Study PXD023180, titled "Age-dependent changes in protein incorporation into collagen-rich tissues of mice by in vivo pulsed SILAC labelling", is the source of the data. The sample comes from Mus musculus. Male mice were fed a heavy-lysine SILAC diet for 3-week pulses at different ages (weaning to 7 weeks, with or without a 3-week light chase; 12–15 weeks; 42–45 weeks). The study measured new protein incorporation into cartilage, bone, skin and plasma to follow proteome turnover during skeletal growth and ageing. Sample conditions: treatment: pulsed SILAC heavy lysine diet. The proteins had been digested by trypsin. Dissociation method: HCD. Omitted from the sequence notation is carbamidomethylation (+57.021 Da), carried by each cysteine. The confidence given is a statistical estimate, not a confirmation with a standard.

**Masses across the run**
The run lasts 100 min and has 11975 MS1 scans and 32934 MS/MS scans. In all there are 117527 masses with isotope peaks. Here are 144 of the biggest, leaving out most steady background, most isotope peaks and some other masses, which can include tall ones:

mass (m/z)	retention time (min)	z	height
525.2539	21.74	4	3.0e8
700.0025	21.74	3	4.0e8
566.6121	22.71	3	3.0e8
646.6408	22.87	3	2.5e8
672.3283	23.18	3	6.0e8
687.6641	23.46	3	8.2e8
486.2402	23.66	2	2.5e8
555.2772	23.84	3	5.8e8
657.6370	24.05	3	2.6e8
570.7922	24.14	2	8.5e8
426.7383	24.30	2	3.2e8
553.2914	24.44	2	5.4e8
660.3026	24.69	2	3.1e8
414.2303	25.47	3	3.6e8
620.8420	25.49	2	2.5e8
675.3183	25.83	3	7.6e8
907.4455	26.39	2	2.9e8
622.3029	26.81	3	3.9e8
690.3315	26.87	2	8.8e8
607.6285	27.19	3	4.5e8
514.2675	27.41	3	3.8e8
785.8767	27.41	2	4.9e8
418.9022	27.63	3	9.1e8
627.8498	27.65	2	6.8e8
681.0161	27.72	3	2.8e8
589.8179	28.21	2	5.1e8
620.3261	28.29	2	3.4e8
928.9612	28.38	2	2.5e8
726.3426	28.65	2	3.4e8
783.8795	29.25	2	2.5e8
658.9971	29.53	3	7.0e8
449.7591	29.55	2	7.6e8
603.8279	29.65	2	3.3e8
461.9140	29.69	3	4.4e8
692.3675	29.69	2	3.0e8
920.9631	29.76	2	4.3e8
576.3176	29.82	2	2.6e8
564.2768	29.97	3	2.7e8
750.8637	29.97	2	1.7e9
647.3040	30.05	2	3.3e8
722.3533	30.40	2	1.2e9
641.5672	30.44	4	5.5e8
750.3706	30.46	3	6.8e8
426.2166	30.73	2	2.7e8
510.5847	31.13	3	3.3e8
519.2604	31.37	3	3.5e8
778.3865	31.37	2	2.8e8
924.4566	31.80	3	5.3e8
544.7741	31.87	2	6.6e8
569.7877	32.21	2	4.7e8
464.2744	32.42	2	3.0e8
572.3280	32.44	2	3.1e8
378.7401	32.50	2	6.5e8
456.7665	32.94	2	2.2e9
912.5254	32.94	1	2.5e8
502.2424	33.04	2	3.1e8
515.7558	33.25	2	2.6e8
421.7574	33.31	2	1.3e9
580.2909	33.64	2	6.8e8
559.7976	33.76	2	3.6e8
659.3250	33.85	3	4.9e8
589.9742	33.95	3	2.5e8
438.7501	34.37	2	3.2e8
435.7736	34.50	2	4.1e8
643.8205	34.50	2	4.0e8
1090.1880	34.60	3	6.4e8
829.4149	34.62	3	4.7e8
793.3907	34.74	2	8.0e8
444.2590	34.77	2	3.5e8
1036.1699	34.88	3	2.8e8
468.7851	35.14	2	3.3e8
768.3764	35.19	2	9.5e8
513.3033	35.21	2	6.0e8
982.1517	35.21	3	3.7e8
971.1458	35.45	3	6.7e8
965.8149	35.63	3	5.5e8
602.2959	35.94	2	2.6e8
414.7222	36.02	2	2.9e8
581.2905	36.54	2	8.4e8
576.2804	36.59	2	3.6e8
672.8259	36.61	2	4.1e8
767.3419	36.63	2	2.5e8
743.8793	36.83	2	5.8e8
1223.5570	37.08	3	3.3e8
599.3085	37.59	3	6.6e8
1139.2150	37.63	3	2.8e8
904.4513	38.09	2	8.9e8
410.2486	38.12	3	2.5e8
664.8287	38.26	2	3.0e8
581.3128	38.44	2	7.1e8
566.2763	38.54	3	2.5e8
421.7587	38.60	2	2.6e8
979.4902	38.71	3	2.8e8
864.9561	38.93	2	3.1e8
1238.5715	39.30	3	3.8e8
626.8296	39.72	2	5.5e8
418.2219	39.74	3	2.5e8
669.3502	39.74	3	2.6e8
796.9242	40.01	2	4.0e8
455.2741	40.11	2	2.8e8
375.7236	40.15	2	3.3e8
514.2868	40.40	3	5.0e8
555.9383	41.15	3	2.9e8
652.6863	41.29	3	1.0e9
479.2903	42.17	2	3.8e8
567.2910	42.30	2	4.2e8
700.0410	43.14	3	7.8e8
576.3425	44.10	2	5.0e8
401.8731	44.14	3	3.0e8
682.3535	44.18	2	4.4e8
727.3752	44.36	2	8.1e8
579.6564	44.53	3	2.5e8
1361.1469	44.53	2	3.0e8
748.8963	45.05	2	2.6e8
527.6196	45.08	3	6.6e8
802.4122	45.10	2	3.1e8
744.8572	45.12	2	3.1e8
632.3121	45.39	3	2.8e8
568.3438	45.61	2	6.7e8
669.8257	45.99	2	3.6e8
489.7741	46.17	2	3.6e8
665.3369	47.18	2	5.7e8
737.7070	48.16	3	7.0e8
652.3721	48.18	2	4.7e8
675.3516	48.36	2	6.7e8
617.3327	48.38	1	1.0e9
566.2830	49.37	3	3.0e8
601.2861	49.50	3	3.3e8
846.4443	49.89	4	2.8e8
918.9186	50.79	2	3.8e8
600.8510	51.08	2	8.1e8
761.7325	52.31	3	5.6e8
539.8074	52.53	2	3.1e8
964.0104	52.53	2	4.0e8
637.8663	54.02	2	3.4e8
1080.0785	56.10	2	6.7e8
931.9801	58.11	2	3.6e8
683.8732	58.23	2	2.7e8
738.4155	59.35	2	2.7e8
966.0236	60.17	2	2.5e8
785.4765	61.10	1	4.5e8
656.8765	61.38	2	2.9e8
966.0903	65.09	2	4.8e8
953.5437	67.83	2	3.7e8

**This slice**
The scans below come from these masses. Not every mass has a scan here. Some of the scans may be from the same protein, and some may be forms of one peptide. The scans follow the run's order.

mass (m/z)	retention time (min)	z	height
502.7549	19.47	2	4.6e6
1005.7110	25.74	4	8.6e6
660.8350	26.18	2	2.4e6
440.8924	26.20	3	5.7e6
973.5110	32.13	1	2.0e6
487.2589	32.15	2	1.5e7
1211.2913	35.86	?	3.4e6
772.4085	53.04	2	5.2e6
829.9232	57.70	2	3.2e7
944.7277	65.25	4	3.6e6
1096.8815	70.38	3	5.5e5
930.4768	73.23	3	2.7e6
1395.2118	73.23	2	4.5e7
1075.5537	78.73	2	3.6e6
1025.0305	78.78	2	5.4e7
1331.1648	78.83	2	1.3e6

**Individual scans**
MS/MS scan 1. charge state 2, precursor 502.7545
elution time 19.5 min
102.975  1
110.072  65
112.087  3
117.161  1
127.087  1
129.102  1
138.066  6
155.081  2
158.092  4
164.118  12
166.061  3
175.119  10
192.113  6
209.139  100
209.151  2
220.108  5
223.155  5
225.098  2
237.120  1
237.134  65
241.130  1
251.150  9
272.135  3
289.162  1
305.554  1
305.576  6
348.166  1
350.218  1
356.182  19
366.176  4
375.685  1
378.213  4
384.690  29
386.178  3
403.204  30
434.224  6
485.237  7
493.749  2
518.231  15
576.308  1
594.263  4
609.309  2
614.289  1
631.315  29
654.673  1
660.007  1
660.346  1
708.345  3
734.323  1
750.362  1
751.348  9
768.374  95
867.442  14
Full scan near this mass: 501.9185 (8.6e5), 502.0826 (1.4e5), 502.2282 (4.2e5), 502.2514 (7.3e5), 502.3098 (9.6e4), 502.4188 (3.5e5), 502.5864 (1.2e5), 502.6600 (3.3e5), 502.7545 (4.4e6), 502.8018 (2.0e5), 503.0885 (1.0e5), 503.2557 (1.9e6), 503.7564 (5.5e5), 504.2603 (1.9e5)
Peaks accounted for: 110.072 = immonium H; 112.087 = immonium R-NH3; 158.092 = y1-NH3; 175.119 = y1; 209.139 = a2; 223.155 = internal-HL-CO; 237.134 = b2; 251.150 = internal-HL; 272.135 = y2-NH3; 289.162 = y2; 350.218 = internal-VHL; 356.182 = b3-H2O; 366.176 = internal-HLD; 375.685 = y6-H2O++; 384.690 = y6++; 386.178 = y3-NH3; 403.204 = y3; 434.224 = y7++; 493.749 = p-H2O++; 518.231 = y4; 614.289 = y5-NH3; 631.315 = y5; 750.362 = y6-H2O; 751.348 = y6-NH3; 768.374 = y6; 867.442 = y7
Ranking:
1. HVHLDNNR | 0.99

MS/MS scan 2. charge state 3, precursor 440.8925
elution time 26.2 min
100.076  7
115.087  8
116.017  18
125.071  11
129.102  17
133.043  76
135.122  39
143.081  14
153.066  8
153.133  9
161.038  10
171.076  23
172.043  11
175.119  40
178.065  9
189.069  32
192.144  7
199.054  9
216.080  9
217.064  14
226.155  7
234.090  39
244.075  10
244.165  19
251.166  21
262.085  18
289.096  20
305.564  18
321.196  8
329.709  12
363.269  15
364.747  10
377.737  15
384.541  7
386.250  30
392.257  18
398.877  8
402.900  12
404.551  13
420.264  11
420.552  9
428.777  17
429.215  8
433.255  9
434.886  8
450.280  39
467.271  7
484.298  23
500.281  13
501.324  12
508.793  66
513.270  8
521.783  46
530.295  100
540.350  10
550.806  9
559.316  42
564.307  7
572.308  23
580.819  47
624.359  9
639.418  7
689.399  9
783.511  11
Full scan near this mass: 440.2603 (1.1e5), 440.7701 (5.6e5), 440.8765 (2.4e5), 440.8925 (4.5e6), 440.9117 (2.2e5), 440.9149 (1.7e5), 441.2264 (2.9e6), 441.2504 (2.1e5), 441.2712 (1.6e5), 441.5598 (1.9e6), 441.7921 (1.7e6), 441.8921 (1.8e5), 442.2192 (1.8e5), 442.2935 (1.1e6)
Peaks accounted for: 133.043 = a1; 175.119 = y1; 234.090 = a2; 244.075 = b2-H2O; 251.166 = y4++; 262.085 = b2; 289.096 = internal-CQ; 321.196 = y5-NH3++; 329.709 = y5++; 377.737 = y6-NH3++; 386.250 = y6++; 434.886 = p-H2O+++; 450.280 = y7++; 484.298 = y4-NH3; 501.324 = y4; 521.783 = y8-NH3++; 530.295 = y8++; 572.308 = y9-NH3++; 580.819 = y9++
Ranking:
1. CTCQLR(cit)GLRR | 0.90

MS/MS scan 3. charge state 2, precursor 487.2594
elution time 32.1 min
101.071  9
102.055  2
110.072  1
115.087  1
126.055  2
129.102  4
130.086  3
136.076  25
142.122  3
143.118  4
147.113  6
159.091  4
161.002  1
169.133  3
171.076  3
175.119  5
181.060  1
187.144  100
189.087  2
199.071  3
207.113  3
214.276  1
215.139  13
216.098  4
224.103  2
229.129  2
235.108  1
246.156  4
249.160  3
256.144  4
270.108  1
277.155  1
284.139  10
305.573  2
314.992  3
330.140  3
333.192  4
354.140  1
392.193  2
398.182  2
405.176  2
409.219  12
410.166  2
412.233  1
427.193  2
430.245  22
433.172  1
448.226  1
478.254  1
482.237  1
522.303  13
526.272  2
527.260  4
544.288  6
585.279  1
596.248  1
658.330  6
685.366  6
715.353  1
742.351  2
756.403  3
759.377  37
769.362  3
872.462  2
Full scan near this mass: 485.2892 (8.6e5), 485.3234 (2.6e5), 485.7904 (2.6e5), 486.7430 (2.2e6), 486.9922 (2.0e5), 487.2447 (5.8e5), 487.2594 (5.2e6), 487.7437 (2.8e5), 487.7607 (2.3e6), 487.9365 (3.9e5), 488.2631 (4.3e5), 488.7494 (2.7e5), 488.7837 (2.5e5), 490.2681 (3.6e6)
Peaks accounted for: 129.102 = y1-H2O; 130.086 = y1-NH3; 147.113 = y1; 159.091 = immonium W; 187.144 = a2; 215.139 = b2; 216.098 = internal-TN; 256.144 = internal-PW-CO; 284.139 = internal-PW; 330.140 = internal-TNN; 333.192 = y2; 398.182 = internal-NPW; 412.233 = y3-H2O; 427.193 = internal-TNNP; 430.245 = y3; 478.254 = p-H2O++; 527.260 = y4-NH3; 544.288 = y4; 658.330 = y5; 742.351 = y6-NH3; 759.377 = y6; 872.462 = y7
Ranking:
1. TLTNNPWK | 0.99

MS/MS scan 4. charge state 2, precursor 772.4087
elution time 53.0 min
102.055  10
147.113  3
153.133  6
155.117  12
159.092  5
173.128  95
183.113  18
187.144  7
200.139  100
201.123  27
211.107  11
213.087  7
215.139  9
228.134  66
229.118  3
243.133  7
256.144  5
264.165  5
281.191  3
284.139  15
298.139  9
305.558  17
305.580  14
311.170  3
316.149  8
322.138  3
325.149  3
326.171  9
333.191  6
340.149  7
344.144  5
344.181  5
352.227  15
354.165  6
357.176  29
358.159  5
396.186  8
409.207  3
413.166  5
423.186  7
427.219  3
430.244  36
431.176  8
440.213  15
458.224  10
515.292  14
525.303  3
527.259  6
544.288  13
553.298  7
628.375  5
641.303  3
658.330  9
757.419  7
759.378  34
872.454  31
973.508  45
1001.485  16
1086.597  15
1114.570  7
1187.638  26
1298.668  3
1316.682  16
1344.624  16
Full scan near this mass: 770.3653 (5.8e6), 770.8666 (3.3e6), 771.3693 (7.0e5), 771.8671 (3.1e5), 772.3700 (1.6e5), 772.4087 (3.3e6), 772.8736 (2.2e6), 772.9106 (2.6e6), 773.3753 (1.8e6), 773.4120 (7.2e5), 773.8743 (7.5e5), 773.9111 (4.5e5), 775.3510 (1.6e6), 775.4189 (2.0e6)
Compared with scan 3, this peptide measures about 570.30 Da heavier. Recurring here: that scan's y1, y2, y3, y4, y5, y6 and y7.
Peaks accounted for: 102.055 = immonium E; 147.113 = y1; 159.092 = immonium W; 187.144 = internal-TL-CO; 200.139 = a2; 211.107 = b2-NH3; 215.139 = internal-TL; 228.134 = b2; 243.133 = internal-LE; 256.144 = internal-PW-CO; 284.139 = internal-PW; 326.171 = internal-LET-H2O; 333.191 = y2; 340.149 = b3-NH3; 344.181 = internal-LET; 357.176 = b3; 430.244 = y3; 440.213 = b4-H2O; 458.224 = b4; 527.259 = y4-NH3; 544.288 = y4; 553.298 = b5-H2O; 641.303 = y5-NH3; 658.330 = y5; 759.378 = y6; 872.454 = y7; 973.508 = y8; 1086.597 = y9; 1114.570 = b10; 1187.638 = y10; 1298.668 = y11-H2O; 1316.682 = y11
Ranking:
1. NLETLTLTNNPWK | 0.99

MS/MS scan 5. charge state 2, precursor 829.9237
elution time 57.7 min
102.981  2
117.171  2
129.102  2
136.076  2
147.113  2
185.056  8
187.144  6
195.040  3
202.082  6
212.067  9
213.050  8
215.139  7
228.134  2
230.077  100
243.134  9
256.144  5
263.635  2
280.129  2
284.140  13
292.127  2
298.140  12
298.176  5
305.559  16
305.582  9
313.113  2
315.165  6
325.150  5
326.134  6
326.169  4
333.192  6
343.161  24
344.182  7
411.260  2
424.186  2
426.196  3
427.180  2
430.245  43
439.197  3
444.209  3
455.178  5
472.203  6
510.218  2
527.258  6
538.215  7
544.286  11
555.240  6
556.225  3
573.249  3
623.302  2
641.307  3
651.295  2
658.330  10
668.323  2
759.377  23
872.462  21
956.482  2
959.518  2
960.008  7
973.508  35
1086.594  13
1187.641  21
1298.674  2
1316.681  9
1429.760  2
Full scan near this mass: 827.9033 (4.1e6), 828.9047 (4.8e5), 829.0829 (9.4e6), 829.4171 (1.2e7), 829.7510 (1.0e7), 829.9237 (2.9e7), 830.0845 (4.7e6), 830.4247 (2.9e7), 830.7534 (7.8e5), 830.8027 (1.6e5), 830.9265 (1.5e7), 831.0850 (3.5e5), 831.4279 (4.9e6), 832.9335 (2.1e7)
Against scan 4, this peptide measures about 115.03 Da heavier. Recurring here: scan 4's y4, y5, y6, y7, y8, y9, y10 and y11. Moved by the same mass: scan 4's b2 to 343.161 (b3 here), b3 to 472.203 (b4 here), b4 to 573.249 (b5 here).
Peaks accounted for: 129.102 = y1-H2O; 147.113 = y1; 187.144 = internal-TL-CO; 202.082 = a2; 212.067 = b2-H2O; 213.050 = b2-NH3; 215.139 = internal-TL; 228.134 = internal-NL; 230.077 = b2; 243.134 = internal-LE; 256.144 = internal-PW-CO; 284.140 = internal-PW; 315.165 = a3; 325.150 = b3-H2O; 326.134 = b3-NH3; 326.169 = internal-LET-H2O; 333.192 = y2; 343.161 = b3; 344.182 = internal-LET; 430.245 = y3; 444.209 = a4; 455.178 = b4-NH3; 472.203 = b4; 527.258 = y4-NH3; 544.286 = y4; 555.240 = b5-H2O; 556.225 = b5-NH3; 573.249 = b5; 641.307 = y5-NH3; 658.330 = y5; 668.323 = b6-H2O; 759.377 = y6; 872.462 = y7; 956.482 = y8-NH3; 973.508 = y8; 1086.594 = y9; 1187.641 = y10; 1298.674 = y11-H2O; 1316.681 = y11; 1429.760 = y12
Ranking:
1. DNLETLTLTNNPWK | 0.99

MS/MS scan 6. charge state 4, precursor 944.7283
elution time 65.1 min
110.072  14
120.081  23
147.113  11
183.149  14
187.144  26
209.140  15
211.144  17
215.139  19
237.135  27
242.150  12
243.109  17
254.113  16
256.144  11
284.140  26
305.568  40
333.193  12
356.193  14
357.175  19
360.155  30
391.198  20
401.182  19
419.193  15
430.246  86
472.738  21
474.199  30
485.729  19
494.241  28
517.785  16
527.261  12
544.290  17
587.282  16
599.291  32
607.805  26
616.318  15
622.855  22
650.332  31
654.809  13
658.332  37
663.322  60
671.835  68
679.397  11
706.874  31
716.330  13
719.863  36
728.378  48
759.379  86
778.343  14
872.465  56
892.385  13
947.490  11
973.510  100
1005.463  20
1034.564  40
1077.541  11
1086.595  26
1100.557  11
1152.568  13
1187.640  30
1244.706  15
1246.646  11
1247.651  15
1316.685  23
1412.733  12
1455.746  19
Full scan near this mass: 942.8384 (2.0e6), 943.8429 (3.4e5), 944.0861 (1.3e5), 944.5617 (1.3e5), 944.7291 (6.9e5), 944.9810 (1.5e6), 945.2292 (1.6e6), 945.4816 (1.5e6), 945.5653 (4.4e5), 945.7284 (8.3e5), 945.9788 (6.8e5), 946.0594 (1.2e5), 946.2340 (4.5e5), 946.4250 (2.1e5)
Relative to scan 5, this peptide measures about 2117.05 Da heavier. Shared peaks include that scan's y4, y5, y6, y7, y8, y9, y10 and y11.
Peaks accounted for: 110.072 = immonium H; 120.081 = immonium F; 147.113 = y1; 183.149 = internal-LP-CO; 187.144 = internal-TL-CO; 209.140 = a2; 211.144 = internal-LP; 215.139 = internal-TL; 237.135 = b2; 242.150 = internal-QL; 243.109 = internal-NQ; 256.144 = internal-PW-CO; 284.140 = internal-PW; 333.193 = y2; 356.193 = internal-LNQ; 357.175 = internal-NLE; 360.155 = internal-PFD; 419.193 = internal-PSSF; 430.246 = y3; 474.199 = internal-PFDN; 485.729 = b8-NH3++; 494.241 = b8++; 527.261 = y4-NH3; 544.290 = y4; 587.282 = internal-PFDNL; 599.291 = b10-NH3++; 607.805 = b10++; 650.332 = y11-NH3++; 658.332 = y5; 663.322 = b11-NH3++; 671.835 = b11++; 706.874 = y12-NH3++; 716.330 = internal-PFDNLE; 719.863 = b12-NH3++; 728.378 = b12++; 759.379 = y6; 872.465 = y7; 973.510 = y8; 1086.595 = y9; 1100.557 = b9; 1152.568 = y20-NH3++; 1187.640 = y10; 1316.685 = y11; 1412.733 = y12-NH3; 1455.746 = b12
Ranking:
1. HVHLDNNR(cit)LNQLPSSFPFDNLETLTLTNNPWK | 0.80
2. HVHLDN(deam)NRLNQLPSSFPFDNLETLTLTNNPWK | 0.05
Too few site-determining ions to place the modification firmly.

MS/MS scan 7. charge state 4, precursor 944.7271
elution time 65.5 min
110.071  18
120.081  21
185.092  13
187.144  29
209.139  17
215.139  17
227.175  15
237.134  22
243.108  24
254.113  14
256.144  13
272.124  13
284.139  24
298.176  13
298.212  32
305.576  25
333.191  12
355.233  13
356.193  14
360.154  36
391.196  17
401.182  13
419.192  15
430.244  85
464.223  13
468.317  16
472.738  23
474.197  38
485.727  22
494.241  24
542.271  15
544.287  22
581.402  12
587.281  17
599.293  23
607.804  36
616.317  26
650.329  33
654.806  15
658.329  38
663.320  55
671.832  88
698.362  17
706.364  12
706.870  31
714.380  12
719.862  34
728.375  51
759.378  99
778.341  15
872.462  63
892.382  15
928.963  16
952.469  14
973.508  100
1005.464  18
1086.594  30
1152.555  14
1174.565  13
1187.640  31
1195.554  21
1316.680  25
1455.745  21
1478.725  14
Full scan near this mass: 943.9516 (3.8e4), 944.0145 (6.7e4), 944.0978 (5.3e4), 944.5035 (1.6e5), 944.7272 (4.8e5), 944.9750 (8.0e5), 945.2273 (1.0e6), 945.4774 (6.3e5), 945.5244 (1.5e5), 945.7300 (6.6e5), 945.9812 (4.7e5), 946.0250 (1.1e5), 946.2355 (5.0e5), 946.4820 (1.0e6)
Peaks accounted for: 110.071 = immonium H; 120.081 = immonium F; 185.092 = internal-PS; 187.144 = internal-TL-CO; 209.139 = a2; 215.139 = internal-TL; 237.134 = b2; 243.108 = internal-NQ; 254.113 = internal-PSS-H2O; 256.144 = internal-PW-CO; 272.124 = internal-PSS; 284.139 = internal-PW; 298.176 = internal-LPS; 333.191 = y2; 356.193 = internal-LNQ; 360.154 = internal-PFD; 419.192 = internal-PSSF; 430.244 = y3; 474.197 = internal-PFDN; 485.727 = b8-NH3++; 494.241 = b8++; 542.271 = b9-NH3++; 544.287 = y4; 587.281 = internal-PFDNL; 599.293 = b10-NH3++; 607.804 = b10++; 650.329 = y11-NH3++; 658.329 = y5; 663.320 = b11-NH3++; 671.832 = b11++; 706.870 = y12-NH3++; 719.862 = b12-NH3++; 728.375 = b12++; 759.378 = y6; 872.462 = y7; 928.963 = b16-NH3++; 973.508 = y8; 1086.594 = y9; 1152.555 = y20-NH3++; 1187.640 = y10; 1316.680 = y11; 1455.745 = b12
Ranking:
1. HVHLDNNR(cit)LNQLPSSFPFDNLETLTLTNNPWK | 0.30

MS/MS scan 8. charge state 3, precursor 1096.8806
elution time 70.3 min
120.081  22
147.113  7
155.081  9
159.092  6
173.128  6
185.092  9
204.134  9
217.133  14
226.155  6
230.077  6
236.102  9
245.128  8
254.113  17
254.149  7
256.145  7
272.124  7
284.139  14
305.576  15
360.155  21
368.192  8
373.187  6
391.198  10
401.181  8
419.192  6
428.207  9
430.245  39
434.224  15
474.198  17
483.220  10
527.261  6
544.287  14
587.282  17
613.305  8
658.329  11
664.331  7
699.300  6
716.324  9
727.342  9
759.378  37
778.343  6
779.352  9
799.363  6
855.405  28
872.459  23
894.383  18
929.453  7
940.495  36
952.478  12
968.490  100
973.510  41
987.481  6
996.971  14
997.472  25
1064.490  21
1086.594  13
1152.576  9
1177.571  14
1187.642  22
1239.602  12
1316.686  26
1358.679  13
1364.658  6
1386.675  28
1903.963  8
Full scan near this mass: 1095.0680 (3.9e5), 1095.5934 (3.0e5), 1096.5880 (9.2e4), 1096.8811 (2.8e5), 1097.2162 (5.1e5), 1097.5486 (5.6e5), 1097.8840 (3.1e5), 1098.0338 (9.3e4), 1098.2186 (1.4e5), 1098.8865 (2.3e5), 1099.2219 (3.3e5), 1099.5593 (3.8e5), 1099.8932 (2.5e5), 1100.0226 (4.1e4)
Compared with scan 5, this peptide measures about 1629.79 Da heavier. The peaks in common include that scan's y4, y5, y6, y7, y8, y9, y10 and y11.
Peaks accounted for: 120.081 = immonium F; 147.113 = y1; 159.092 = immonium W; 185.092 = internal-PS; 217.133 = internal-FP-CO; 230.077 = b2; 245.128 = internal-FP; 254.113 = internal-PSS-H2O; 256.145 = internal-PW-CO; 272.124 = internal-PSS; 284.139 = internal-PW; 360.155 = internal-PFD; 419.192 = internal-PSSF; 428.207 = b7++; 430.245 = y3; 474.198 = internal-PFDN; 527.261 = y4-NH3; 544.287 = y4; 587.282 = internal-PFDNL; 613.305 = b5; 658.329 = y5; 716.324 = internal-PFDNLE; 727.342 = b6; 759.378 = y6; 855.405 = b7; 872.459 = y7; 940.495 = a8; 968.490 = b8; 973.510 = y8; 1086.594 = y9; 1152.576 = b10; 1187.642 = y10; 1239.602 = b11; 1316.686 = y11; 1358.679 = a12; 1364.658 = b24-NH3++; 1386.675 = b12
Ranking:
1. DNNRLNQLPSSFPFDNLETLTLTNNPWK | 0.99

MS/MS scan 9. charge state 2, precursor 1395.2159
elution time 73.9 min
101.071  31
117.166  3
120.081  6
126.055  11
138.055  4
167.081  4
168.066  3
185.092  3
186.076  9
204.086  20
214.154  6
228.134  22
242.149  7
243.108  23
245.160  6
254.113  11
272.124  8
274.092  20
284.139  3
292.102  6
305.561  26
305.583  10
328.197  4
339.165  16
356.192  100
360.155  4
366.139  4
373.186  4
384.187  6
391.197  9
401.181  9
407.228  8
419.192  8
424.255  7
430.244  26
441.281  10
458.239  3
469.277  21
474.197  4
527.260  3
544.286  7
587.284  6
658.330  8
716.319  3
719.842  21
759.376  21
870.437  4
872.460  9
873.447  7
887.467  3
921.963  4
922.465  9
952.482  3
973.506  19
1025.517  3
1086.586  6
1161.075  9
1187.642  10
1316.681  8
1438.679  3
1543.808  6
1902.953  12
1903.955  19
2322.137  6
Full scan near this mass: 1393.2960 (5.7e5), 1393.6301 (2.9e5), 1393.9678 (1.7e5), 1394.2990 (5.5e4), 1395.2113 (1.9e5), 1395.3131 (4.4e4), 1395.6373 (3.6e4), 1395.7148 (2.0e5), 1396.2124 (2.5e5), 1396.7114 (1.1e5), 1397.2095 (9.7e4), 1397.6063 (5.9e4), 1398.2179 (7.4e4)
Compared with scan 8, this peptide measures about 499.20 Da lighter. Recurring here: scan 8's y4, y5, y6, y7, y8, y9, y10 and y11. Shifted by that mass: scan 8's b6 to 228.134 (b2 here), b7 to 356.192 (b3 here), b8 to 469.277 (b4 here), b12 to 887.467 (b8 here).
Peaks accounted for: 101.071 = immonium Q; 120.081 = immonium F; 167.081 = internal-PS-H2O; 185.092 = internal-PS; 214.154 = internal-QL-CO; 228.134 = b2; 242.149 = internal-QL; 243.108 = internal-NQ; 254.113 = internal-PSS-H2O; 272.124 = internal-PSS; 284.139 = internal-PW; 328.197 = a3; 339.165 = b3-NH3; 356.192 = b3; 360.155 = internal-PFD; 419.192 = internal-PSSF; 430.244 = y3; 441.281 = a4; 469.277 = b4; 474.197 = internal-PFDN; 527.260 = y4-NH3; 544.286 = y4; 587.284 = internal-PFDNL; 658.330 = y5; 716.319 = internal-PFDNLE; 759.376 = y6; 870.437 = b8-NH3; 872.460 = y7; 887.467 = b8; 973.506 = y8; 1025.517 = y17++; 1086.586 = y9; 1161.075 = y20++; 1187.642 = y10; 1316.681 = y11; 1543.808 = y13; 1902.953 = y16; 1903.955 = y16 isotope
Ranking:
1. LNQLPSSFPFDNLETLTLTNNPWK | 0.99

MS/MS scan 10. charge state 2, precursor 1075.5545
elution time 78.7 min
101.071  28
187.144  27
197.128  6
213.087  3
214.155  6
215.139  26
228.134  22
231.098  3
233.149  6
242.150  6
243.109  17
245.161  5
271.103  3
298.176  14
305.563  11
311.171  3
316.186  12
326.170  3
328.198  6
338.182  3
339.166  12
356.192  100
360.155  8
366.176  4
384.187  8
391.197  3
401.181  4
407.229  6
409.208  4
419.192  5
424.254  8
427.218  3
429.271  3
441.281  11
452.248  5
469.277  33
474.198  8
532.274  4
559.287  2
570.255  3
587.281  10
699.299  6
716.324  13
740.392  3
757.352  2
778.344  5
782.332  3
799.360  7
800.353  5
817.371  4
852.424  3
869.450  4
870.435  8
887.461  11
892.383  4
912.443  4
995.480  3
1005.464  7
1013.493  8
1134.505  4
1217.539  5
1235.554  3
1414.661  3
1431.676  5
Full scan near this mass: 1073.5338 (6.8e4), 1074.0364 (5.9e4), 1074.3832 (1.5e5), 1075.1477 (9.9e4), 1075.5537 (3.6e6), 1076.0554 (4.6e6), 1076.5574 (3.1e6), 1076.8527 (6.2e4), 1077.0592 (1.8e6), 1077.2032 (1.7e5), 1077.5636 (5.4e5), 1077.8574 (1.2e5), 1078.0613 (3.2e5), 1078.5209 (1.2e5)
Compared with scan 9, this peptide measures about 639.32 Da lighter. Recurring here: scan 9's b2, b3, b4 and b8.
Peaks accounted for: 101.071 = immonium Q; 213.087 = internal-ET-H2O; 214.155 = internal-QL-CO; 215.139 = y2-H2O; 228.134 = b2; 231.098 = internal-ET; 233.149 = y2; 242.150 = internal-QL; 243.109 = internal-NQ; 298.176 = internal-LPS; 316.186 = y3-H2O; 328.198 = a3; 338.182 = b3-H2O; 339.166 = b3-NH3; 356.192 = b3; 360.155 = internal-PFD; 419.192 = internal-PSSF; 429.271 = y4-H2O; 441.281 = a4; 452.248 = b4-NH3; 469.277 = b4; 474.198 = internal-PFDN; 587.281 = internal-PFDNL; 716.324 = internal-PFDNLE; 740.392 = b7; 869.450 = b8-H2O; 870.435 = b8-NH3; 887.461 = b8
Ranking:
1. LNQLPSSFPFDNLETLTLT | 0.90

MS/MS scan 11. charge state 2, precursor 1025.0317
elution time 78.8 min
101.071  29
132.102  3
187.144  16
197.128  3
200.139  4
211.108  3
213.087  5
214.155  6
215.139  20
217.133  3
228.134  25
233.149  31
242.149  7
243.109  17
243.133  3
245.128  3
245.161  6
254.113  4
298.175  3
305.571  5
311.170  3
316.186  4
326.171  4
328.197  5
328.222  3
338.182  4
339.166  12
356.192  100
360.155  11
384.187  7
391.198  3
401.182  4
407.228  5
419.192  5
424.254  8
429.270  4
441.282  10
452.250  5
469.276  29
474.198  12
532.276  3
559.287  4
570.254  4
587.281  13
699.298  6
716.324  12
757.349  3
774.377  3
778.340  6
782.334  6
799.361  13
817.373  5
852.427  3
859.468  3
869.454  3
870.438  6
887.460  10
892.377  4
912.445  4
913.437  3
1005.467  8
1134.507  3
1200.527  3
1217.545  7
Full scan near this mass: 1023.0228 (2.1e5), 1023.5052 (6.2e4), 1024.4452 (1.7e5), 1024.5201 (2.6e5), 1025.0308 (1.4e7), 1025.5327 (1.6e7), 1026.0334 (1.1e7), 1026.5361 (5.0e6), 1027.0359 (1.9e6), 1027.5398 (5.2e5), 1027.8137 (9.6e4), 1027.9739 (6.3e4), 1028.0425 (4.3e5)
Compared with scan 10, the neutral mass is about 101.05 Da lighter. The peaks in common include scan 10's b2, b3, b4 and b8. Moved by the same mass: that scan's y2 to 132.102 (y1 here).
Peaks accounted for: 101.071 = immonium Q; 132.102 = y1; 200.139 = a2; 211.108 = b2-NH3; 214.155 = internal-QL-CO; 215.139 = y2-H2O; 217.133 = internal-FP-CO; 228.134 = b2; 233.149 = y2; 242.149 = internal-QL; 243.109 = internal-NQ; 243.133 = internal-LE; 245.128 = internal-FP; 298.175 = internal-LPS; 316.186 = internal-TLT; 328.197 = a3; 328.222 = y3-H2O; 338.182 = b3-H2O; 339.166 = b3-NH3; 356.192 = b3; 360.155 = internal-PFD; 419.192 = internal-PSSF; 429.270 = y4-H2O; 441.282 = a4; 452.250 = b4-NH3; 469.276 = b4; 474.198 = internal-PFDN; 587.281 = internal-PFDNL; 716.324 = internal-PFDNLE; 859.468 = a8; 869.454 = b8-H2O; 870.438 = b8-NH3; 887.460 = b8
Ranking:
1. LNQLPSSFPFDNLETLTL | 0.90

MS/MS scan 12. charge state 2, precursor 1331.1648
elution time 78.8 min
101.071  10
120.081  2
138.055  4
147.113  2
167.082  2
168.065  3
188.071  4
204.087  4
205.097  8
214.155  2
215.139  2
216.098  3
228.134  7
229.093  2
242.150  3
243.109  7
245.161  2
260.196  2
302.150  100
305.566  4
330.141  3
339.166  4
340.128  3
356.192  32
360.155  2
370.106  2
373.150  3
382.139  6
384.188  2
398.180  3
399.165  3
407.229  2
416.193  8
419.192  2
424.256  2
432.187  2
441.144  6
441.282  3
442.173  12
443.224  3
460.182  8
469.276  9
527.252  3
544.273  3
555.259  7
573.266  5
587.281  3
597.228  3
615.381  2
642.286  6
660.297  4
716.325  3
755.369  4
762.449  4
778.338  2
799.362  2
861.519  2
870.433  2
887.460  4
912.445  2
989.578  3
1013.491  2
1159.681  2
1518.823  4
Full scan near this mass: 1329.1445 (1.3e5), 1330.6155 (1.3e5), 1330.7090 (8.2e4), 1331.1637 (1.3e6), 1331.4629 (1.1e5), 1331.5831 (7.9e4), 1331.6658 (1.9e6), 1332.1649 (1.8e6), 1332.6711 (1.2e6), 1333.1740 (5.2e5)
Compared with scan 9, the neutral mass is about 128.10 Da lighter. The peaks in common include that scan's b2, b3, b4 and b8. Moved by the same mass: that scan's y3 to 302.150 (y2 here), y4 to 416.193 (y3 here).
Peaks accounted for: 101.071 = immonium Q; 120.081 = immonium F; 205.097 = y1; 214.155 = internal-QL-CO; 215.139 = internal-TL; 216.098 = internal-TN; 228.134 = b2; 229.093 = internal-NN; 242.150 = internal-QL; 243.109 = internal-NQ; 302.150 = y2; 330.141 = internal-TNN; 339.166 = b3-NH3; 356.192 = b3; 360.155 = internal-PFD; 398.180 = y3-H2O; 399.165 = y3-NH3; 416.193 = y3; 419.192 = internal-PSSF; 441.282 = a4; 443.224 = internal-LTNN; 469.276 = b4; 587.281 = internal-PFDNL; 716.325 = internal-PFDNLE; 870.433 = b8-NH3; 887.460 = b8
Ranking:
1. LNQLPSSFPFDNLETLTLTNNPW | 0.90

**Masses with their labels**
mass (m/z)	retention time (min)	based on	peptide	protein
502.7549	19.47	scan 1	HVHLDNNR	Chad
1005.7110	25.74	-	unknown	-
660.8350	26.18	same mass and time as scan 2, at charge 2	CTCQLR(cit)GLRR	Chad
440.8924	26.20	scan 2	CTCQLR(cit)GLRR	Chad
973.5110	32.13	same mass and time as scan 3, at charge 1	TLTNNPWK	Chad
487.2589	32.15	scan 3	TLTNNPWK	Chad
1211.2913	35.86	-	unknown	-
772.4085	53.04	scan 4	NLETLTLTNNPWK	Chad
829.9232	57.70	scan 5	DNLETLTLTNNPWK	Chad
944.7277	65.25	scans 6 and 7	HVHLDNNR(cit)LNQLPSSFPFDNLETLTLTNNPWK (site uncertain)	Chad
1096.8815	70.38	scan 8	DNNRLNQLPSSFPFDNLETLTLTNNPWK	Chad
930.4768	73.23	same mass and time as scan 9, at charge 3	LNQLPSSFPFDNLETLTLTNNPWK	Chad
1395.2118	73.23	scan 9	LNQLPSSFPFDNLETLTLTNNPWK	Chad
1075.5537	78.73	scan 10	LNQLPSSFPFDNLETLTLT	Chad
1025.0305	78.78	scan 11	LNQLPSSFPFDNLETLTL	Chad
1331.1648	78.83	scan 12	LNQLPSSFPFDNLETLTLTNNPW	Chad

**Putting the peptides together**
- Scans 1, 2, 3, 4, 5, 6, 8, 9, 10, 11 and 12: 11 peptides of Chondroadherin (Chad, O55226). These scans cover residues 271-312 of its 358 residues. Scan 7 may belong here too.